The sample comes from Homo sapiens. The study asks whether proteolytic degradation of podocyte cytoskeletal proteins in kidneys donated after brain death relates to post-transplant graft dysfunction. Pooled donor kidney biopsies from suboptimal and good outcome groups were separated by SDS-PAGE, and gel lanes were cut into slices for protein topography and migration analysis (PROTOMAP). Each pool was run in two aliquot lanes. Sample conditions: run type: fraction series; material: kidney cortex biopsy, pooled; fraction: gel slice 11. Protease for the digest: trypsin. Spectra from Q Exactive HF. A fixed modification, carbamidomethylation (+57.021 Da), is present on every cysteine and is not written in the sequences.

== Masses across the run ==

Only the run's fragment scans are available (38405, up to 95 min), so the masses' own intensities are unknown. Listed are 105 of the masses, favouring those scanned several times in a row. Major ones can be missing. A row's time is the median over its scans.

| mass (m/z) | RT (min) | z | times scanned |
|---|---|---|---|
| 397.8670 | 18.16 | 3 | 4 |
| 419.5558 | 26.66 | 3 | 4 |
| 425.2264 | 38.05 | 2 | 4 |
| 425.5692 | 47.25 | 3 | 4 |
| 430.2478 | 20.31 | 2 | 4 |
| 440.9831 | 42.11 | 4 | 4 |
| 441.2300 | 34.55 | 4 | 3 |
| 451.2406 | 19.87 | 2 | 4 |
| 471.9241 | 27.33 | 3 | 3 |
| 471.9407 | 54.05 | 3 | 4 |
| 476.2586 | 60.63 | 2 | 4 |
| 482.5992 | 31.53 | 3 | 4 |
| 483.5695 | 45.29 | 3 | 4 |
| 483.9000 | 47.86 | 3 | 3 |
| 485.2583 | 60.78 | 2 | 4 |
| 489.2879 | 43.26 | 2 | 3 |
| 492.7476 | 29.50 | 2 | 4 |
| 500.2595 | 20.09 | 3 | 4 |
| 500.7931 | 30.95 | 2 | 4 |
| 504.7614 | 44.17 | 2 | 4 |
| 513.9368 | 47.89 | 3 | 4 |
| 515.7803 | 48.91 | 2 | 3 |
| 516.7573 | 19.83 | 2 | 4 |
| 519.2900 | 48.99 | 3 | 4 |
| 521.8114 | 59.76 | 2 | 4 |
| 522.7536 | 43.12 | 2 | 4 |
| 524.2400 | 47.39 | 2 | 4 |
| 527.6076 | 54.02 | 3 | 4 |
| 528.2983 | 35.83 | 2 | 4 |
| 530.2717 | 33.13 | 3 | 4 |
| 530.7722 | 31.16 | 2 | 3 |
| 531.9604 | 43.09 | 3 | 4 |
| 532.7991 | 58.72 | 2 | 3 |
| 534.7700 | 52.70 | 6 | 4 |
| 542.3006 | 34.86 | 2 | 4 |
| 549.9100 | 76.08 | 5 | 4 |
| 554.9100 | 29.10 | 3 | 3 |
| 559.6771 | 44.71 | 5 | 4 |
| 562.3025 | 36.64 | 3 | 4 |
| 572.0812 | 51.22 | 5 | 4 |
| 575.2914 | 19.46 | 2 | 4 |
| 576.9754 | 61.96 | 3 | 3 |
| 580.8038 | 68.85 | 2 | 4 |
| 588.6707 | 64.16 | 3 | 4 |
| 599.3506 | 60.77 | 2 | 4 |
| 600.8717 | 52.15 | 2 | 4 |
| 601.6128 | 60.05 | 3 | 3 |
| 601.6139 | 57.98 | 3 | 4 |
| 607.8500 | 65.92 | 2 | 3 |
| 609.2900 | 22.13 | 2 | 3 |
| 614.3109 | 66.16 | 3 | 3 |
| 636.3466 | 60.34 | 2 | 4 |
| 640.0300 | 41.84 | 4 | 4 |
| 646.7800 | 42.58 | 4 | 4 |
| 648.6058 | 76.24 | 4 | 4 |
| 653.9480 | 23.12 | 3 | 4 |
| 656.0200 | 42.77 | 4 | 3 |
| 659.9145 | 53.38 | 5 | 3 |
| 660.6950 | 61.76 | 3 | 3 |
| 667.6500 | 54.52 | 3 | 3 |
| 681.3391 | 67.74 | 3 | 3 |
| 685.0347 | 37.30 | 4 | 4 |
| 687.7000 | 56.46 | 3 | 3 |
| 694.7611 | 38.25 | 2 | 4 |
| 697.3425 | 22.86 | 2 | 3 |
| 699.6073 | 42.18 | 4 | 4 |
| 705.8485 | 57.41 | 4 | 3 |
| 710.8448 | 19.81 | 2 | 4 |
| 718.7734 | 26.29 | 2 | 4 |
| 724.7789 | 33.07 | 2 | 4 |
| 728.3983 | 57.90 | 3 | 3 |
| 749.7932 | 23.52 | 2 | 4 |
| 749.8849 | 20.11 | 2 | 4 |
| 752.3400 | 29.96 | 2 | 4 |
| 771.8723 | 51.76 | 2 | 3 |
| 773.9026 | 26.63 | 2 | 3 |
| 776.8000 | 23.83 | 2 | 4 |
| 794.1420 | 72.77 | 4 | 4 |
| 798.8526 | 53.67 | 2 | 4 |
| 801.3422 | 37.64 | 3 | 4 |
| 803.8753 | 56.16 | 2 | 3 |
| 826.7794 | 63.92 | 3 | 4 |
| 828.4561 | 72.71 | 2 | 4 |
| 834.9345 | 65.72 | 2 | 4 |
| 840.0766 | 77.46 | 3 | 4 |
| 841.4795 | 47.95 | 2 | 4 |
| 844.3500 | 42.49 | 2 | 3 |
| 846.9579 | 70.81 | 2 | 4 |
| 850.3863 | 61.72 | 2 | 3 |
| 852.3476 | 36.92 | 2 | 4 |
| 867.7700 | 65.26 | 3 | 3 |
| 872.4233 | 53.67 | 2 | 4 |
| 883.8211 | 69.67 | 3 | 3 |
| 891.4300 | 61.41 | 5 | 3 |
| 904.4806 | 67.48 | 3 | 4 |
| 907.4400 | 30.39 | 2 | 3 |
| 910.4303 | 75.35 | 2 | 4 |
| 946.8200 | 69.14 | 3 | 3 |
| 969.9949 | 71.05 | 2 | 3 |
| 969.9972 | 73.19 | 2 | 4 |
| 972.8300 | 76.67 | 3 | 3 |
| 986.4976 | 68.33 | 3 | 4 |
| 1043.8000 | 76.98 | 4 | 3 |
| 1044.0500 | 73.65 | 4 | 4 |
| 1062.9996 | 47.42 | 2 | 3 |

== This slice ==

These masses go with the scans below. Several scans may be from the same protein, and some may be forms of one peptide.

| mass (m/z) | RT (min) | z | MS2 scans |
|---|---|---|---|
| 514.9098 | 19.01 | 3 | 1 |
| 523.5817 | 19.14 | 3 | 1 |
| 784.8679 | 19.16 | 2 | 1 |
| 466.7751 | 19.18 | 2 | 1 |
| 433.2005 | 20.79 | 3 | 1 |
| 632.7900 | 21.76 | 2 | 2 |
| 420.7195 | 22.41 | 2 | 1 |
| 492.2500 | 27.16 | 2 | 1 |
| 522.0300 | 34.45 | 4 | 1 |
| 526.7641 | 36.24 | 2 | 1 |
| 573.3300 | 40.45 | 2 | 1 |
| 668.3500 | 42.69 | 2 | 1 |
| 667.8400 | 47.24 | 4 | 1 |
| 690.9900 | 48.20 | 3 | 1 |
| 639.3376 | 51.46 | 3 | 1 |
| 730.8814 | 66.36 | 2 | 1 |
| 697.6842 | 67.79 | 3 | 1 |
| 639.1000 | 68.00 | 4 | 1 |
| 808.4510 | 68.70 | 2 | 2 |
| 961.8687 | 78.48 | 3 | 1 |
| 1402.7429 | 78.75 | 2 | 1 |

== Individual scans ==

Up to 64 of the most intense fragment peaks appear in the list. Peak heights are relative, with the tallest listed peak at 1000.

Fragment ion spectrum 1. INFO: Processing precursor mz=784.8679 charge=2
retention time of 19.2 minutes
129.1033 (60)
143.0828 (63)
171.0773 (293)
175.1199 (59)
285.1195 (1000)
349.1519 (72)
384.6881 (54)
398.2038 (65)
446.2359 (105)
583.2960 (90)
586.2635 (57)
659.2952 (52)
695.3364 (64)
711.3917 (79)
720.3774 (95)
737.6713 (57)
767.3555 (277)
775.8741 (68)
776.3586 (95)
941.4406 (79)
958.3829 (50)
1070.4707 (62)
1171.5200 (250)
Fragment ions: y4+ = 446.2359, y5+ = 583.2960, y6+ = 711.3917, y8+ = 941.4406, y9+ = 1070.4707, y10+ = 1171.5200, y10++ = 586.2635, b2+ = 171.0773, b3+ = 285.1195, b4+ = 398.2038, y1-H2O+ = 129.1033, a2+ = 143.0828, precursor-H2O++ = 775.8741, precursor-NH3++ = 776.3586
Call: [Delta:H(2)C(2)]-SGNLTEDDKHNNAK (strong)
Source protein: Plastin-3 (PLS3, P13797)

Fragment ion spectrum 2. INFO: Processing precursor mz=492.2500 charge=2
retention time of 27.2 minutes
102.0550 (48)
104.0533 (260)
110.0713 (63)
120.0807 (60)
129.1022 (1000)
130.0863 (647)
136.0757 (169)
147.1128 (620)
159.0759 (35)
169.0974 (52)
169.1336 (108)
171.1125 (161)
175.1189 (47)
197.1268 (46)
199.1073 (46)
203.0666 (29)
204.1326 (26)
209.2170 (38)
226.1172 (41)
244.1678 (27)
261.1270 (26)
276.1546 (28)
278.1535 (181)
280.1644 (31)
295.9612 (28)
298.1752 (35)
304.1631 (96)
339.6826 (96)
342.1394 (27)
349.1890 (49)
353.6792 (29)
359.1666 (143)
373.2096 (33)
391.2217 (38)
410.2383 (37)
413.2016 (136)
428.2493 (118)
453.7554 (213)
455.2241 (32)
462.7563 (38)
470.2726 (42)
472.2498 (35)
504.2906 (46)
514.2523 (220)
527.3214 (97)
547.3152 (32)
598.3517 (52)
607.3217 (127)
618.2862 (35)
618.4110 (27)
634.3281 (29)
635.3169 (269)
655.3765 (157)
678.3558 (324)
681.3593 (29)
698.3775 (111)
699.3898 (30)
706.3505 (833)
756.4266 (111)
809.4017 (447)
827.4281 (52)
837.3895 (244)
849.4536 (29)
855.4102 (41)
Fragment ions: y1+ = 147.1128, y2+ = 278.1535, y3+ = 349.1890, y6++ = 391.2217, b2+ = 203.0666, b3+ = 359.1666, b4+ = 472.2498, b5+ = 635.3169, b6+ = 706.3505, b6++ = 353.6792, b7+ = 837.3895, y1-H2O+ = 129.1022, y1-NH3+ = 130.0863, y2-NH3+ = 261.1270, b3-NH3+ = 342.1394, b4-NH3+ = 455.2241, b5-NH3+ = 618.2862, a5+ = 607.3217, a6+ = 678.3558, a7+ = 809.4017, internal RLYA = 504.2906, M immonium = 104.0533, Y immonium = 136.0757
Call: SDRLYAMK (strong)
Source protein: Actin-histidine N-methyltransferase (SETD3, Q86TU7)
Probably mixed in: LRAELDEVNKSAK [z=3] - b4+ = 470.2726, y5+ = 547.3152, b6+ = 698.3775, b7+ = 827.4281

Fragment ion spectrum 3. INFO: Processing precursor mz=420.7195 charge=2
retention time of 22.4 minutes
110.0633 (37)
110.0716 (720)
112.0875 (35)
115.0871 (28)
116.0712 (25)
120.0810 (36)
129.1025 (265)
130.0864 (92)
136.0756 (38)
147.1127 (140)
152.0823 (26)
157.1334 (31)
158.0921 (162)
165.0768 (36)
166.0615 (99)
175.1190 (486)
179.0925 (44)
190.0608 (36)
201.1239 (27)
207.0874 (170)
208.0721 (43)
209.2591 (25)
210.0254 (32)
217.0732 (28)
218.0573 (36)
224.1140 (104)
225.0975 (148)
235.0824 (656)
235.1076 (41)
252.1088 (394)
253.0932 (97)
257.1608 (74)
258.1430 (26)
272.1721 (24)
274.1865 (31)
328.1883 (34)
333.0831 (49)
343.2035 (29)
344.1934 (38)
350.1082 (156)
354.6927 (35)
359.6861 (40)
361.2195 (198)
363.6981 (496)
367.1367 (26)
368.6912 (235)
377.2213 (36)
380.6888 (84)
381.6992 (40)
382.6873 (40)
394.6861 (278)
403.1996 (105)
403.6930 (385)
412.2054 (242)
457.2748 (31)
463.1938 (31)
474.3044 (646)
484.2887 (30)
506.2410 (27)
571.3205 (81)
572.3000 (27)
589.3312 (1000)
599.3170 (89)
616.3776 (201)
Fragment ions: y1+ = 175.1190, y2+ = 274.1865, y3+ = 361.2195, y4+ = 474.3044, y5+ = 589.3312, y6++ = 363.6981, b2+ = 252.1088, b3+ = 367.1367, y1-NH3+ = 158.0921, y2-NH3+ = 257.1608, y3-NH3+ = 344.1934, y4-NH3+ = 457.2748, y5-H2O+ = 571.3205, y5-NH3+ = 572.3000, y6-H2O++ = 354.6927, b2-NH3+ = 235.0824, b3-NH3+ = 350.1082, b4-NH3+ = 463.1938, a2+ = 224.1140, precursor-NH3++ = 412.2054, internal LS = 201.1239, internal HD-CO = 225.0975, internal HD = 253.0932, H immonium = 110.0716, R-NH3 immonium = 112.0875
Call: NHDLSVR (very strong)
Source protein: Actin-histidine N-methyltransferase (SETD3, Q86TU7)

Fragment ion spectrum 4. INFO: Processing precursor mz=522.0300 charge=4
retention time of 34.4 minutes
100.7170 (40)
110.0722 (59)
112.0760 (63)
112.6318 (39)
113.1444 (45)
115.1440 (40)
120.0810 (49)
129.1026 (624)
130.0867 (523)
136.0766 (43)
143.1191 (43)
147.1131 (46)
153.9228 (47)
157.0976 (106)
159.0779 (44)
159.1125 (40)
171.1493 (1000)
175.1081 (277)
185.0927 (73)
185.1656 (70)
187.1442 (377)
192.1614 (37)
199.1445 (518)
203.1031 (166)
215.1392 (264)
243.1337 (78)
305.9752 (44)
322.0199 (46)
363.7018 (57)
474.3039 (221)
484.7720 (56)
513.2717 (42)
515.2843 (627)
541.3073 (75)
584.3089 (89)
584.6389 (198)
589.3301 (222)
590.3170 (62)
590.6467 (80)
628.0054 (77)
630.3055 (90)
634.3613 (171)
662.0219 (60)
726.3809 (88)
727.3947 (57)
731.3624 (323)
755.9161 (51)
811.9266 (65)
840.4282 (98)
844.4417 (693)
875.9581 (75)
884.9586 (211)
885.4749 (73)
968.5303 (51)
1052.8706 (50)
Fragment ions: y4+ = 474.3039, y5+ = 589.3301, y6+ = 726.3809, y6++ = 363.7018, y7+ = 840.4282, y8+ = 968.5303, y8++ = 484.7720, y9++ = 541.3073, y11++ = 634.3613, y13++ = 755.9161, y15++ = 884.9586, y15+++ = 590.3170, y16+++ = 628.0054, b2+ = 203.1031, y14-NH3++ = 811.9266, y15-H2O++ = 875.9581, b2-H2O+ = 185.0927, a2+ = 175.1081, H immonium = 110.0722, y15+++ isotope = 590.6467
Call: TTIEEDKSVLKNHDLSVR at M+1 (very strong)
Source protein: Actin-histidine N-methyltransferase (SETD3, Q86TU7)

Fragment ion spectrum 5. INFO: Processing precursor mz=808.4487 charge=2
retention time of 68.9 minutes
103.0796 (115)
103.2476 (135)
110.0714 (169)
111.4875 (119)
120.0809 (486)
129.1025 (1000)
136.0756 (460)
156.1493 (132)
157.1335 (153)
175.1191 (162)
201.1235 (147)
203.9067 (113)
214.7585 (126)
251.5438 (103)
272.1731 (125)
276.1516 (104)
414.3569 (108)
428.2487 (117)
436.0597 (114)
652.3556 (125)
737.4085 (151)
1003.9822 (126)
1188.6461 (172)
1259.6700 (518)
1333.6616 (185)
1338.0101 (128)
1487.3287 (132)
Fragment ions: y1+ = 175.1191, y2+ = 272.1731, y9+ = 1188.6461, y10+ = 1259.6700, b4+ = 428.2487, a2+ = 201.1235, F immonium = 120.0809
Call: DIKAEELFLWVPR (strong)
Source protein: Actin-histidine N-methyltransferase (SETD3, Q86TU7)

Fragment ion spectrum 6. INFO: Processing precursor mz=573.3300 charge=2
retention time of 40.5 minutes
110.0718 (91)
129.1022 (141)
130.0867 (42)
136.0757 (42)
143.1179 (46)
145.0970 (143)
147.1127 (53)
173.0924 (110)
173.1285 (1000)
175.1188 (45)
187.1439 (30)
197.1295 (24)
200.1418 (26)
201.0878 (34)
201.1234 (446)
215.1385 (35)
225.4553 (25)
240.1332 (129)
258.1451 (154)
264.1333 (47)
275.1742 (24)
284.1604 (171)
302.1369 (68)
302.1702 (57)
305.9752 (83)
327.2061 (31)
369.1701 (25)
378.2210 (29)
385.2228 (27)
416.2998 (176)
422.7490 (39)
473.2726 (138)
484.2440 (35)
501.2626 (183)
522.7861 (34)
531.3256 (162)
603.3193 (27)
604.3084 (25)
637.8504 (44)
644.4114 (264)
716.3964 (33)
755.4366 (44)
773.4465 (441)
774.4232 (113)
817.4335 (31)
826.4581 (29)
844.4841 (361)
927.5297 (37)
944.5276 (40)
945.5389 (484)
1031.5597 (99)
Fragment ions: y1+ = 147.1127, y3+ = 416.2998, y4+ = 531.3256, y5+ = 644.4114, y6+ = 773.4465, y7+ = 844.4841, y7++ = 422.7490, y8+ = 945.5389, y8++ = 473.2726, b2+ = 201.1234, b3+ = 302.1702, y1-H2O+ = 129.1022, y1-NH3+ = 130.0867, y6-H2O+ = 755.4366, y6-H2O++ = 378.2210, y8-H2O+ = 927.5297, b3-H2O+ = 284.1604, b5-H2O+ = 484.2440, a2+ = 173.1285, internal TA-CO = 145.0970, internal TA = 173.0924, internal LT-CO = 187.1439, internal LT-H2O = 197.1295, internal AE = 201.0878, internal LT = 215.1385, internal TAE = 302.1369, internal IDR = 385.2228
Call: SLTAEIDRLK (very strong)
Source protein: Arginine--tRNA ligase, cytoplasmic (RARS1, P54136)

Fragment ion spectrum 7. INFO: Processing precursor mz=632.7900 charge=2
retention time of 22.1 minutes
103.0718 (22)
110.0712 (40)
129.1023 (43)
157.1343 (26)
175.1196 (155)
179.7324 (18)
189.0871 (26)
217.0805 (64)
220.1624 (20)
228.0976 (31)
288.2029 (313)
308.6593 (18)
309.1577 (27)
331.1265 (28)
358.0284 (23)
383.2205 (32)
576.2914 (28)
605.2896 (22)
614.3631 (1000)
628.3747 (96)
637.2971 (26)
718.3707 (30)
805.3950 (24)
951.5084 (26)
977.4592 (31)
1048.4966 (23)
Fragment ions: y5+ = 605.2896, y6+ = 718.3707, y7+ = 805.3950, y9+ = 1048.4966, b2+ = 217.0805, b3+ = 331.1265, y1-H2O+ = 129.1023, a2+ = 189.0871
Call: SENESLNQESK (strong)
Source protein: Actin-histidine N-methyltransferase (SETD3, Q86TU7)

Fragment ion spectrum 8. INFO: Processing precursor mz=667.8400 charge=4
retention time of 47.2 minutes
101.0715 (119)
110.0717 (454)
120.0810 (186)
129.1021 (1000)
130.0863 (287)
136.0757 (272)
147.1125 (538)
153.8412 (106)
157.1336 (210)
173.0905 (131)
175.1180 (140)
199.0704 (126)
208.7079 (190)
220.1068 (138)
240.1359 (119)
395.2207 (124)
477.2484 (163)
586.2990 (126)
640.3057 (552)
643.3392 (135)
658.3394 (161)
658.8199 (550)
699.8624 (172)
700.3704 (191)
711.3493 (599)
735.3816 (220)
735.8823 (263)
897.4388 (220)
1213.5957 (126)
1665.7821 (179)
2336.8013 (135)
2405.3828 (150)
Fragment ions: y1+ = 147.1125, y4+ = 477.2484, y5+ = 640.3057, y6+ = 711.3493, y8+ = 897.4388, b10++ = 586.2990, b12++ = 699.8624, b13++ = 735.3816, y1-H2O+ = 129.1021, y1-NH3+ = 130.0863, Q immonium = 101.0715, Y immonium = 136.0757, b12++ isotope = 700.3704, b13++ isotope = 735.8823
Call: ERDKVLTAEELNAAQTSVAYGCIK at M+2 (moderate); else ERDKVLTAEELNAAQ[Deamidated]TSVAYGCIK at M+1 (very weak)
Source protein: Arginine--tRNA ligase, cytoplasmic (RARS1, P54136)

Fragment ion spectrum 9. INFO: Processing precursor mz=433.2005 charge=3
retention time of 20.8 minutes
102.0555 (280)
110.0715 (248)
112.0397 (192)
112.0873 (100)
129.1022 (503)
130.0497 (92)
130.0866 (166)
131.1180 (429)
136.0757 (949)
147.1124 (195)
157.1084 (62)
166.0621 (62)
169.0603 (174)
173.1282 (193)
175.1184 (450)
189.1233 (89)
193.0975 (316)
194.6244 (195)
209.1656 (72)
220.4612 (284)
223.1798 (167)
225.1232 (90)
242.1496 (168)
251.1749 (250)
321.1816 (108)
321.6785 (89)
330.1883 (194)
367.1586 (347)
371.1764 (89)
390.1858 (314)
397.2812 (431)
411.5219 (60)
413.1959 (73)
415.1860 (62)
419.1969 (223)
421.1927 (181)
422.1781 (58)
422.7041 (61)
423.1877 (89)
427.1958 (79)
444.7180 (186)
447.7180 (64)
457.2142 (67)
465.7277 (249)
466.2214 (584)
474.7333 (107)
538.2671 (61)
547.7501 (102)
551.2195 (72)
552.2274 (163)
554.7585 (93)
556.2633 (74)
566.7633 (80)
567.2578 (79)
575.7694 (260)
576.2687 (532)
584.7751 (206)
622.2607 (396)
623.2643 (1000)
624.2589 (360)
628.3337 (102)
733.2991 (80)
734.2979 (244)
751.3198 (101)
Fragment ions: y1+ = 175.1184, y3++ = 194.6244, y5++ = 330.1883, y8++ = 474.7333, y9++ = 556.2633, y9+++ = 371.1764, y10++ = 584.7751, y10+++ = 390.1858, b1+ = 130.0497, y1-H2O+ = 157.1084, y5-H2O++ = 321.1816, y5-NH3++ = 321.6785, y7-NH3++ = 422.7041, y8-H2O++ = 465.7277, y8-NH3++ = 466.2214, y9-NH3++ = 547.7501, y10-H2O++ = 575.7694, b2-H2O+ = 169.0603, a1+ = 102.0555, precursor-H2O+++ = 427.1958, R-NH3 immonium = 112.0873, Y immonium = 136.0757
Call: [Acetyl]-SGYSSDRDRGR (very strong)
Source protein: Probable ATP-dependent RNA helicase DDX5 (DDX5, P17844)

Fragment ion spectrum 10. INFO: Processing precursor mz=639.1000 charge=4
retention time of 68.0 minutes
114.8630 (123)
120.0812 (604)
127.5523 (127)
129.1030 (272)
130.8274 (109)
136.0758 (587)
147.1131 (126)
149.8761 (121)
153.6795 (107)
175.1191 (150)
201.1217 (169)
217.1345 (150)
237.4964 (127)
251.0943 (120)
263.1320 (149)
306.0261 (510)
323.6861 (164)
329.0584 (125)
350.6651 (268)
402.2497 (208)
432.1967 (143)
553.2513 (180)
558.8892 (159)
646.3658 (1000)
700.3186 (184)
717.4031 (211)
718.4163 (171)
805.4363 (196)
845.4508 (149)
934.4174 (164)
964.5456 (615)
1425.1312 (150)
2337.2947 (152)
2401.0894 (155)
Fragment ions: y1+ = 175.1191, y4+ = 402.2497, y6+ = 646.3658, y6++ = 323.6861, y7+ = 717.4031, y8+ = 845.4508, F immonium = 120.0812
Call: KVSSFEVFLKEVTGGVQAPFGAVR at M+1 (weak)
Source protein: Doublecortin domain-containing protein 2 (DCDC2, Q9UHG0), if the peptide is right

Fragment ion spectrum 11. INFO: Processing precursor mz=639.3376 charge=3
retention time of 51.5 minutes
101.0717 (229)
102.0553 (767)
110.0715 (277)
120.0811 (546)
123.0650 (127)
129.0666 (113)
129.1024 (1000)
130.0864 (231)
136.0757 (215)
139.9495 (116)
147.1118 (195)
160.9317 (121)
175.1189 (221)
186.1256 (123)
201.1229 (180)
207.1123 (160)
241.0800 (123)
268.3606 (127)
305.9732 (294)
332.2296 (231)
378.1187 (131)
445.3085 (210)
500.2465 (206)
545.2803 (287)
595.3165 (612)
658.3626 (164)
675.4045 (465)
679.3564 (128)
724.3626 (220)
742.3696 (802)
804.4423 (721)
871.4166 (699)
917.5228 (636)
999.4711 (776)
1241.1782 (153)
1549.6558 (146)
Fragment ions: y1+ = 147.1118, y3+ = 332.2296, y4+ = 445.3085, y6+ = 675.4045, y7+ = 804.4423, y8+ = 917.5228, b4+ = 500.2465, b6+ = 742.3696, b7+ = 871.4166, b8+ = 999.4711, y1-H2O+ = 129.1024, y1-NH3+ = 130.0864, b5-H2O+ = 595.3165, b6-H2O+ = 724.3626, a1+ = 102.0553, a2+ = 201.1229, Q immonium = 101.0717
Call: EVRDLEEQIETELGKK (very strong)
Source protein: Coiled-coil domain-containing protein 22 (CCDC22, O60826)

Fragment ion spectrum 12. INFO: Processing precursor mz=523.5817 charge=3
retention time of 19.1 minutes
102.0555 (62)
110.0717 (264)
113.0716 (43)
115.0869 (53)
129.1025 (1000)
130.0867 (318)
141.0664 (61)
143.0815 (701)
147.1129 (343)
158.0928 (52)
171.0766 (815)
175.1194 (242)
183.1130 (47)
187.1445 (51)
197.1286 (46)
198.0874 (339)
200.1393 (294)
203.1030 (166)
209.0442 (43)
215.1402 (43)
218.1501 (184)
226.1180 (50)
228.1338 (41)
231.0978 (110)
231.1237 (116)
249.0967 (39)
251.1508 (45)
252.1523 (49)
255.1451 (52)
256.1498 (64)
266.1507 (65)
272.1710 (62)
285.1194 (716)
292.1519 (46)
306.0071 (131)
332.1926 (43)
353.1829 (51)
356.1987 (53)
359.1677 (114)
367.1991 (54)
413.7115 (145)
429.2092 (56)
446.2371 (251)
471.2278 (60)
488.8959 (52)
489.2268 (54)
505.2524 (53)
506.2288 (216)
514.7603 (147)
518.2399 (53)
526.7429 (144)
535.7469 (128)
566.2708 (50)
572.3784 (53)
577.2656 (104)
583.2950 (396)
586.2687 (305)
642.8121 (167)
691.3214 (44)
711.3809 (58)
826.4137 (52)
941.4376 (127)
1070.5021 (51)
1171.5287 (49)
Same neutral mass as scan 1, in a different charge state and at about the same time. Shared peaks include that scan's b2+, b3+, y4+, y5+, y8+, y10+ and y10++.
Fragment ions: y1+ = 147.1129, y2+ = 218.1501, y3+ = 332.1926, y4+ = 446.2371, y5+ = 583.2950, y5++ = 292.1519, y6++ = 356.1987, y7+ = 826.4137, y7++ = 413.7115, y8+ = 941.4376, y8++ = 471.2278, y9++ = 535.7469, y10+ = 1171.5287, y10++ = 586.2687, y11++ = 642.8121, b2+ = 171.0766, b3+ = 285.1194, y1-H2O+ = 129.1025, y1-NH3+ = 130.0867, y2-H2O+ = 200.1393, y4-NH3+ = 429.2092, y5-NH3+ = 566.2708, y9-H2O++ = 526.7429, y10-H2O++ = 577.2656, y12-NH3++ = 691.3214, a2+ = 143.0815, internal LT-CO = 187.1445, internal LT-H2O = 197.1286, internal TE-CO = 203.1030, internal LT = 215.1402, internal NL = 228.1338, internal TE = 231.0978, E immonium = 102.0555, H immonium = 110.0717
Call: [Delta:H(2)C(2)]-SGNLTEDDKHNNAK (strong)
Source protein: Plastin-3 (PLS3, P13797)

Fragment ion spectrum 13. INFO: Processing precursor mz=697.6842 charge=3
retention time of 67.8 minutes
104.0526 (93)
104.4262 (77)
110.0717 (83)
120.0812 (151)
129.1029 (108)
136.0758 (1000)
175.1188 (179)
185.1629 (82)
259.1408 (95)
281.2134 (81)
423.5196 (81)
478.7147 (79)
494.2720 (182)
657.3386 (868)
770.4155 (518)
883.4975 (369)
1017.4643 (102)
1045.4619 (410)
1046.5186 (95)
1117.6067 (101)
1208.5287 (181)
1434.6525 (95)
Fragment ions: y1+ = 175.1188, y4+ = 494.2720, y5+ = 657.3386, y6+ = 770.4155, y7+ = 883.4975, y9+ = 1117.6067, b10+ = 1045.4619, b11+ = 1208.5287, y2-NH3+ = 259.1408, b9-H2O++ = 478.7147, M immonium = 104.0526, F immonium = 120.0812, Y immonium = 136.0758
Call: MLDDRGNTAAYLLYAFTR (strong)
Source protein: Arginine--tRNA ligase, cytoplasmic (RARS1, P54136)

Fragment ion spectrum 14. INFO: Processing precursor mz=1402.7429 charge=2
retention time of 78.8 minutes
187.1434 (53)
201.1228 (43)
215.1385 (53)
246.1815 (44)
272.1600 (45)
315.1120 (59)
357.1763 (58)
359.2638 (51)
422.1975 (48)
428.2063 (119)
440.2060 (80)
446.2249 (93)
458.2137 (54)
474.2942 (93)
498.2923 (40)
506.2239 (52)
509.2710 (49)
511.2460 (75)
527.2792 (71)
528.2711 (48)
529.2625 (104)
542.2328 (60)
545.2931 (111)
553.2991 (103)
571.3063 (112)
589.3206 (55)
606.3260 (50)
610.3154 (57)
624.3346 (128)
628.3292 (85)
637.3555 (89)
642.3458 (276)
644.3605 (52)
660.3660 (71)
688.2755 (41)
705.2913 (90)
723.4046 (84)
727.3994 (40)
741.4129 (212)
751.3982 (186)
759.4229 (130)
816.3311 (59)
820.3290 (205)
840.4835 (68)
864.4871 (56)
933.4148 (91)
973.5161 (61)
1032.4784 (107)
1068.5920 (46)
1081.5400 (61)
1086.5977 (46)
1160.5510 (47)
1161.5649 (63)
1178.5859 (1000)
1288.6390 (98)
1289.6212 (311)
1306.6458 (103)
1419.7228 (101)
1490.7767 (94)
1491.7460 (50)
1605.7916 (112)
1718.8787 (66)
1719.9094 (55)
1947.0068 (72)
Fragment ions: y2+ = 246.1815, y3+ = 359.2638, y4+ = 474.2942, y5+ = 637.3555, y6+ = 751.3982, y7+ = 864.4871, y9+ = 1081.5400, y10+ = 1178.5859, y11+ = 1306.6458, y12+ = 1419.7228, y13+ = 1490.7767, y14+ = 1605.7916, y15+ = 1718.8787, y17+ = 1947.0068, b2+ = 215.1385, b6+ = 589.3206, b7+ = 660.3660, b8+ = 759.4229, b10+ = 973.5161, b11+ = 1086.5977, y10-NH3+ = 1161.5649, y11-H2O+ = 1288.6390, y11-NH3+ = 1289.6212, b6-H2O+ = 571.3063, b7-H2O+ = 642.3458, b8-H2O+ = 741.4129, b9-H2O+ = 840.4835, b11-H2O+ = 1068.5920, a2+ = 187.1434, internal IS = 201.1228, internal SLA = 272.1600, internal PGC = 315.1120, internal INYD = 506.2239
Call: TISSSLAVVDLIDAIQPGCINYDLVK (very strong)
Source protein: Plastin-3 (PLS3, P13797)

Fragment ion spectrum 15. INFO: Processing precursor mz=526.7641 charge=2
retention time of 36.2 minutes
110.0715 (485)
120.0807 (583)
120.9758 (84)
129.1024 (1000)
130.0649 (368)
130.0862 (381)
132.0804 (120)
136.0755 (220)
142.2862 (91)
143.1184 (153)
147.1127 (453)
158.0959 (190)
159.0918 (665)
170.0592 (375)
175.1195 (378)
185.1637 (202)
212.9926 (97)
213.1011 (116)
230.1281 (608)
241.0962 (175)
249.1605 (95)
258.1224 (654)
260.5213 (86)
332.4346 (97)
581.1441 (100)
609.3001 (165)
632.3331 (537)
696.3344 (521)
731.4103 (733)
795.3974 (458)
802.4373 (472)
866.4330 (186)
Fragment ions: y1+ = 175.1195, y5+ = 609.3001, y6+ = 696.3344, y7+ = 795.3974, y8+ = 866.4330, b2+ = 258.1224, y6-CH4SO+ = 632.3331, y8-CH4SO+ = 802.4373, a2+ = 230.1281, W immonium = 159.0918
Call: WAVSSVM[Oxidation]TR (very strong)
Source protein: Actin-histidine N-methyltransferase (SETD3, Q86TU7)

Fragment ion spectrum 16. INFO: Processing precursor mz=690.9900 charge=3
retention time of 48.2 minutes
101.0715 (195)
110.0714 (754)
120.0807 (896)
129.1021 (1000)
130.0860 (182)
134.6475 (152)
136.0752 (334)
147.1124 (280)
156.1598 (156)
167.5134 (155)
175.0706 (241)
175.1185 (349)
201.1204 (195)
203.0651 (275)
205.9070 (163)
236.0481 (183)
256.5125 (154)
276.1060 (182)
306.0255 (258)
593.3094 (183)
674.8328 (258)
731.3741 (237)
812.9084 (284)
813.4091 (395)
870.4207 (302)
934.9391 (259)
Fragment ions: y1+ = 175.1185, y9++ = 593.3094, y10++ = 674.8328, y11++ = 731.3741, y12++ = 812.9084, y13++ = 870.4207, y14++ = 934.9391, b2+ = 203.0651, a2+ = 175.0706, Q immonium = 101.0715, H immonium = 110.0714, F immonium = 120.0807, Y immonium = 136.0752, y12++ isotope = 813.4091
Call: SDEDYLYREELAQFHR (strong)
Source protein: NADPH--cytochrome P450 reductase (POR, P16435)

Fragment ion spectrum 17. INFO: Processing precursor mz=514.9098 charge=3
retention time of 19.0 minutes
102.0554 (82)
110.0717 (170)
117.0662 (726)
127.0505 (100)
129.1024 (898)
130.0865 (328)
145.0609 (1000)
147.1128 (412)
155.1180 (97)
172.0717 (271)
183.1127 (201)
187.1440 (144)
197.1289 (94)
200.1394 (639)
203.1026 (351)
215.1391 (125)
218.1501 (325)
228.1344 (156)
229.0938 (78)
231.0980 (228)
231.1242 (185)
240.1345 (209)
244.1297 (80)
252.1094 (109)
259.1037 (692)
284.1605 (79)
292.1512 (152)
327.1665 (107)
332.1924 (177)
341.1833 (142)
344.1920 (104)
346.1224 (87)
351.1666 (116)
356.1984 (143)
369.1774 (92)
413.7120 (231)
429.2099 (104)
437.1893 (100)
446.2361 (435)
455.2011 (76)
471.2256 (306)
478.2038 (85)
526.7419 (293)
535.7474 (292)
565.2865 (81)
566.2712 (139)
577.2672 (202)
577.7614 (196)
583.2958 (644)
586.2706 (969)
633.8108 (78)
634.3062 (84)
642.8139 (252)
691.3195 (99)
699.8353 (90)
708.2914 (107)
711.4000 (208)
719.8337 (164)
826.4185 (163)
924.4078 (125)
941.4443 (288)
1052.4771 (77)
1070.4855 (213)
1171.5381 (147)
Relative to scan 1, this peptide measures about 26.01 Da lighter. Shared peaks include that scan's y4+, y5+, y8+, y9+, y10+ and y10++. Moved by the same mass: scan 1's b2+ to 145.0609, b3+ to 259.1037.
Fragment ions: y1+ = 147.1128, y2+ = 218.1501, y3+ = 332.1924, y4+ = 446.2361, y5+ = 583.2958, y5++ = 292.1512, y6++ = 356.1984, y7+ = 826.4185, y7++ = 413.7120, y8+ = 941.4443, y8++ = 471.2256, y9+ = 1070.4855, y9++ = 535.7474, y10+ = 1171.5381, y10++ = 586.2706, y11++ = 642.8139, y12++ = 699.8353, b2+ = 145.0609, b3+ = 259.1037, y1-H2O+ = 129.1024, y1-NH3+ = 130.0865, y2-H2O+ = 200.1394, y4-NH3+ = 429.2099, y5-NH3+ = 566.2712, y9-H2O+ = 1052.4771, y9-H2O++ = 526.7419, y10-H2O++ = 577.2672, y10-NH3++ = 577.7614, y11-H2O++ = 633.8108, y11-NH3++ = 634.3062, y12-NH3++ = 691.3195, y13-NH3++ = 719.8337, b2-H2O+ = 127.0505, a2+ = 117.0662, internal GN = 172.0717, internal LT-CO = 187.1440, internal LT-H2O = 197.1289, internal TE-CO = 203.1026, internal LT = 215.1391, internal NL = 228.1344, internal NN = 229.0938, internal TE = 231.0980, internal DK = 244.1297, internal HN = 252.1094, internal TED = 346.1224, internal HNNA = 437.1893, E immonium = 102.0554, H immonium = 110.0717
Call: SGNLTEDDKHNNAK (very strong)
Source protein: Plastin-3 (PLS3, P13797)

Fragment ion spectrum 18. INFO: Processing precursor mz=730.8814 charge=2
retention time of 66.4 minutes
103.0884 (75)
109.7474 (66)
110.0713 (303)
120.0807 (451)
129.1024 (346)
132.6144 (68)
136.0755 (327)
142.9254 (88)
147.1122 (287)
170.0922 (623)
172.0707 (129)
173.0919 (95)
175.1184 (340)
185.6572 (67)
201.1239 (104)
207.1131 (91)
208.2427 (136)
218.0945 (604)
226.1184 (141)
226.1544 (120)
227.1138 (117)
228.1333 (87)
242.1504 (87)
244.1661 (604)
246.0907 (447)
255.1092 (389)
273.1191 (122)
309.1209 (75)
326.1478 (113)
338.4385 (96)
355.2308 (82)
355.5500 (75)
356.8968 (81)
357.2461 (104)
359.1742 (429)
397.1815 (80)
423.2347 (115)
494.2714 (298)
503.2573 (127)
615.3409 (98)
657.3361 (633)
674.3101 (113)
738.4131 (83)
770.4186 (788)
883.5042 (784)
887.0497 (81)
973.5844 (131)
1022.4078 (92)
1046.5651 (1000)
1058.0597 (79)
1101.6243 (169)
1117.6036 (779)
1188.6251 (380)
Against scan 13, this peptide measures about 630.28 Da lighter. Shared peaks include that scan's y1+, y4+, y5+, y6+, y7+ and y9+.
Fragment ions: y1+ = 175.1184, y3+ = 423.2347, y4+ = 494.2714, y5+ = 657.3361, y6+ = 770.4186, y7+ = 883.5042, y8+ = 1046.5651, y9+ = 1117.6036, b2+ = 172.0707, b3+ = 273.1191, b3-H2O+ = 255.1092, b4-H2O+ = 326.1478, b5-H2O+ = 397.1815, b7-NH3+ = 674.3101, internal TA = 173.0919, F immonium = 120.0807, Y immonium = 136.0755
Call: GNTAAYLLYAFTR (very strong)
Source protein: Arginine--tRNA ligase, cytoplasmic (RARS1, P54136)

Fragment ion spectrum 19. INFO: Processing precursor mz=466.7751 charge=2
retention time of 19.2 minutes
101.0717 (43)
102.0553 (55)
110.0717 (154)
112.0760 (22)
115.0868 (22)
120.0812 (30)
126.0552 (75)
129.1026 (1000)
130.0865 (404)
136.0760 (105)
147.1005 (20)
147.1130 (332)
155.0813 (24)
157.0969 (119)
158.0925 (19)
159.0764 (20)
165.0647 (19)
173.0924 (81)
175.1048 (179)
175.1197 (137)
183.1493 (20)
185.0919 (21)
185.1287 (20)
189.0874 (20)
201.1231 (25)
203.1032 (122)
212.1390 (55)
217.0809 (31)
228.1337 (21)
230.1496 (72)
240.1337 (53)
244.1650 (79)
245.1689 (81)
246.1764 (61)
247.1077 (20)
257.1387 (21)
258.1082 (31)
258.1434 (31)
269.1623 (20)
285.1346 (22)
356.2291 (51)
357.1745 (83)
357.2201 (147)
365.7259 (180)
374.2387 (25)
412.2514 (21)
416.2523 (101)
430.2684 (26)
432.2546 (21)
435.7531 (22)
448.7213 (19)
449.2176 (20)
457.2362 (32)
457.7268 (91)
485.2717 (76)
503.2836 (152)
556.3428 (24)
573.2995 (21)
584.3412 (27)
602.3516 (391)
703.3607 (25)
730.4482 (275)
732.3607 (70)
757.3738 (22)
Fragment ions: y1+ = 147.1130, y3+ = 374.2387, y4+ = 503.2836, y5+ = 602.3516, y6+ = 730.4482, y6++ = 365.7259, y7++ = 416.2523, b2+ = 203.1032, b4+ = 430.2684, y1-H2O+ = 129.1026, y1-NH3+ = 130.0865, y3-H2O+ = 356.2291, y4-H2O+ = 485.2717, y5-H2O+ = 584.3412, b2-H2O+ = 185.0919, b4-H2O+ = 412.2514, a2+ = 175.1048, internal TK-H2O = 212.1390, internal QV = 228.1337, internal TK = 230.1496, internal EQ = 258.1082, internal VEQ = 357.1745, Q immonium = 101.0717, E immonium = 102.0553
Call: TTKVEQVK (very strong)
Source protein: Phosphatidylinositol-3,5-bisphosphate 3-phosphatase MTMR6 (MTMR6, Q9Y217)

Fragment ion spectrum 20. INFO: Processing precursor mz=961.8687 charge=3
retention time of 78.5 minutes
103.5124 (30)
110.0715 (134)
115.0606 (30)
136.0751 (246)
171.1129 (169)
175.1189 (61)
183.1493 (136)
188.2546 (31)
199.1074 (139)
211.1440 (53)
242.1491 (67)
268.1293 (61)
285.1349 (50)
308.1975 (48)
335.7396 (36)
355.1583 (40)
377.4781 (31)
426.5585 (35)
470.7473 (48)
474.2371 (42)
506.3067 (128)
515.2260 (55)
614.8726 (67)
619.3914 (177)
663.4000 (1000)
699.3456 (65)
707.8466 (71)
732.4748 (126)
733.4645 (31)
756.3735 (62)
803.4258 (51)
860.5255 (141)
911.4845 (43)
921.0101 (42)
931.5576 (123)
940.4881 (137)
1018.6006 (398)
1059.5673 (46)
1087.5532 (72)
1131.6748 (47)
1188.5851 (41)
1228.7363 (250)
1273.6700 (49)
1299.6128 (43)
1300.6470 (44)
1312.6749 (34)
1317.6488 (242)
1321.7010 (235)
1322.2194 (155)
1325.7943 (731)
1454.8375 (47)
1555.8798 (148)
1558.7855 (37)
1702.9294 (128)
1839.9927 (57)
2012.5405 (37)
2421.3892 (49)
Fragment ions: y1+ = 175.1189, y4+ = 506.3067, y5+ = 619.3914, y6+ = 732.4748, y7+ = 860.5255, y8+ = 931.5576, y9+ = 1018.6006, y10+ = 1131.6748, y11+ = 1228.7363, y11++ = 614.8726, y12+ = 1325.7943, y12++ = 663.4000, y13+ = 1454.8375, y14+ = 1555.8798, y15+ = 1702.9294, y16+ = 1839.9927, y24++ = 1321.7010, b3+ = 242.1491, b15+ = 1558.7855, internal GI = 171.1129, internal IP-CO = 183.1493, internal PT = 199.1074, internal IP = 211.1440, internal HF = 285.1349, internal PPI = 308.1975, internal HFTE = 515.2260, H immonium = 110.0715
Call: AGIPTSSVFALHFTEPPISAQLLAFLR (very strong)
Source protein: Actin-histidine N-methyltransferase (SETD3, Q86TU7)

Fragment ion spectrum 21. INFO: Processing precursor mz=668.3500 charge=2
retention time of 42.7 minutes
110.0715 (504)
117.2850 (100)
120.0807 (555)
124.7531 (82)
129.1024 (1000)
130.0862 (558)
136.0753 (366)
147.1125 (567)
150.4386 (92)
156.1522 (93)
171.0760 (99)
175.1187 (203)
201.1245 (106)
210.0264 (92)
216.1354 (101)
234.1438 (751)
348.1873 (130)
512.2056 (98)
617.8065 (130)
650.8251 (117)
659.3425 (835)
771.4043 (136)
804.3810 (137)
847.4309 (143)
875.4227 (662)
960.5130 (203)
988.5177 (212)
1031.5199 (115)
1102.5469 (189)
Fragment ions: y1+ = 147.1125, y2+ = 234.1438, y3+ = 348.1873, b6+ = 804.3810, b7+ = 875.4227, b8+ = 988.5177, b9+ = 1102.5469, y1-H2O+ = 129.1024, y1-NH3+ = 130.0862, y2-H2O+ = 216.1354, a7+ = 847.4309, a8+ = 960.5130, precursor-H2O++ = 659.3425, Y immonium = 136.0753
Call: [Acetyl]-LREYEAALNSK (weak)
Source protein: Lamin-B1 (LMNB1, P20700), if the peptide is right

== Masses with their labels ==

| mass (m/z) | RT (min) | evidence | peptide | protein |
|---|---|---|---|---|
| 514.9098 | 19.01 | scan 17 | SGNLTEDDKHNNAK | PLS3 |
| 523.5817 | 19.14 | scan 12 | [Delta:H(2)C(2)]-SGNLTEDDKHNNAK | PLS3 |
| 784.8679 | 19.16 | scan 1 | [Delta:H(2)C(2)]-SGNLTEDDKHNNAK | PLS3 |
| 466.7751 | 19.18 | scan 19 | TTKVEQVK | MTMR6 |
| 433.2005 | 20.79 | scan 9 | [Acetyl]-SGYSSDRDRGR | DDX5 |
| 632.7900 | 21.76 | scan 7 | SENESLNQESK | SETD3 |
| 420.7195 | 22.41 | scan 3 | NHDLSVR | SETD3 |
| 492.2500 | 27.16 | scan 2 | SDRLYAMK | SETD3 |
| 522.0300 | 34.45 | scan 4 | TTIEEDKSVLKNHDLSVR at M+1 | SETD3 |
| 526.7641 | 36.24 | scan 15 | WAVSSVM[Oxidation]TR | SETD3 |
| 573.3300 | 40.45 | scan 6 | SLTAEIDRLK | RARS1 |
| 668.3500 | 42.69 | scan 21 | [Acetyl]-LREYEAALNSK (uncertain) | LMNB1, if the peptide is right |
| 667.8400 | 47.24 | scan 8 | ERDKVLTAEELNAAQTSVAYGCIK at M+2 (uncertain) | RARS1 |
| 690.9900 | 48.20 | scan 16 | SDEDYLYREELAQFHR | POR |
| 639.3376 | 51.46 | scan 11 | EVRDLEEQIETELGKK | CCDC22 |
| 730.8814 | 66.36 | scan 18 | GNTAAYLLYAFTR | RARS1 |
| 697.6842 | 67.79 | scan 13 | MLDDRGNTAAYLLYAFTR | RARS1 |
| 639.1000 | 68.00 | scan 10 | KVSSFEVFLKEVTGGVQAPFGAVR at M+1 (uncertain) | DCDC2, if the peptide is right |
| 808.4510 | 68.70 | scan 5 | DIKAEELFLWVPR | SETD3 |
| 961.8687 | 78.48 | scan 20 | AGIPTSSVFALHFTEPPISAQLLAFLR | SETD3 |
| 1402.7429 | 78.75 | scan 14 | TISSSLAVVDLIDAIQPGCINYDLVK | PLS3 |

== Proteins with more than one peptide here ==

- Scans 1, 12, 14 and 17: 2 peptides of Plastin-3 (PLS3, P13797). These scans cover residues 548-587 of its 630 residues.
- Scans 2, 3, 4, 5, 7, 15 and 20: 7 peptides of Actin-histidine N-methyltransferase (SETD3, Q86TU7). These scans cover residues 113-125, 246-254, 346-353, 360-386, 443-460 and 565-575 of its 594 residues.
- Scans 6, 8, 13 and 18: 4 peptides of Arginine--tRNA ligase, cytoplasmic (RARS1, P54136). These scans cover residues 21-30, 481-504 and 523-540 of its 660 residues.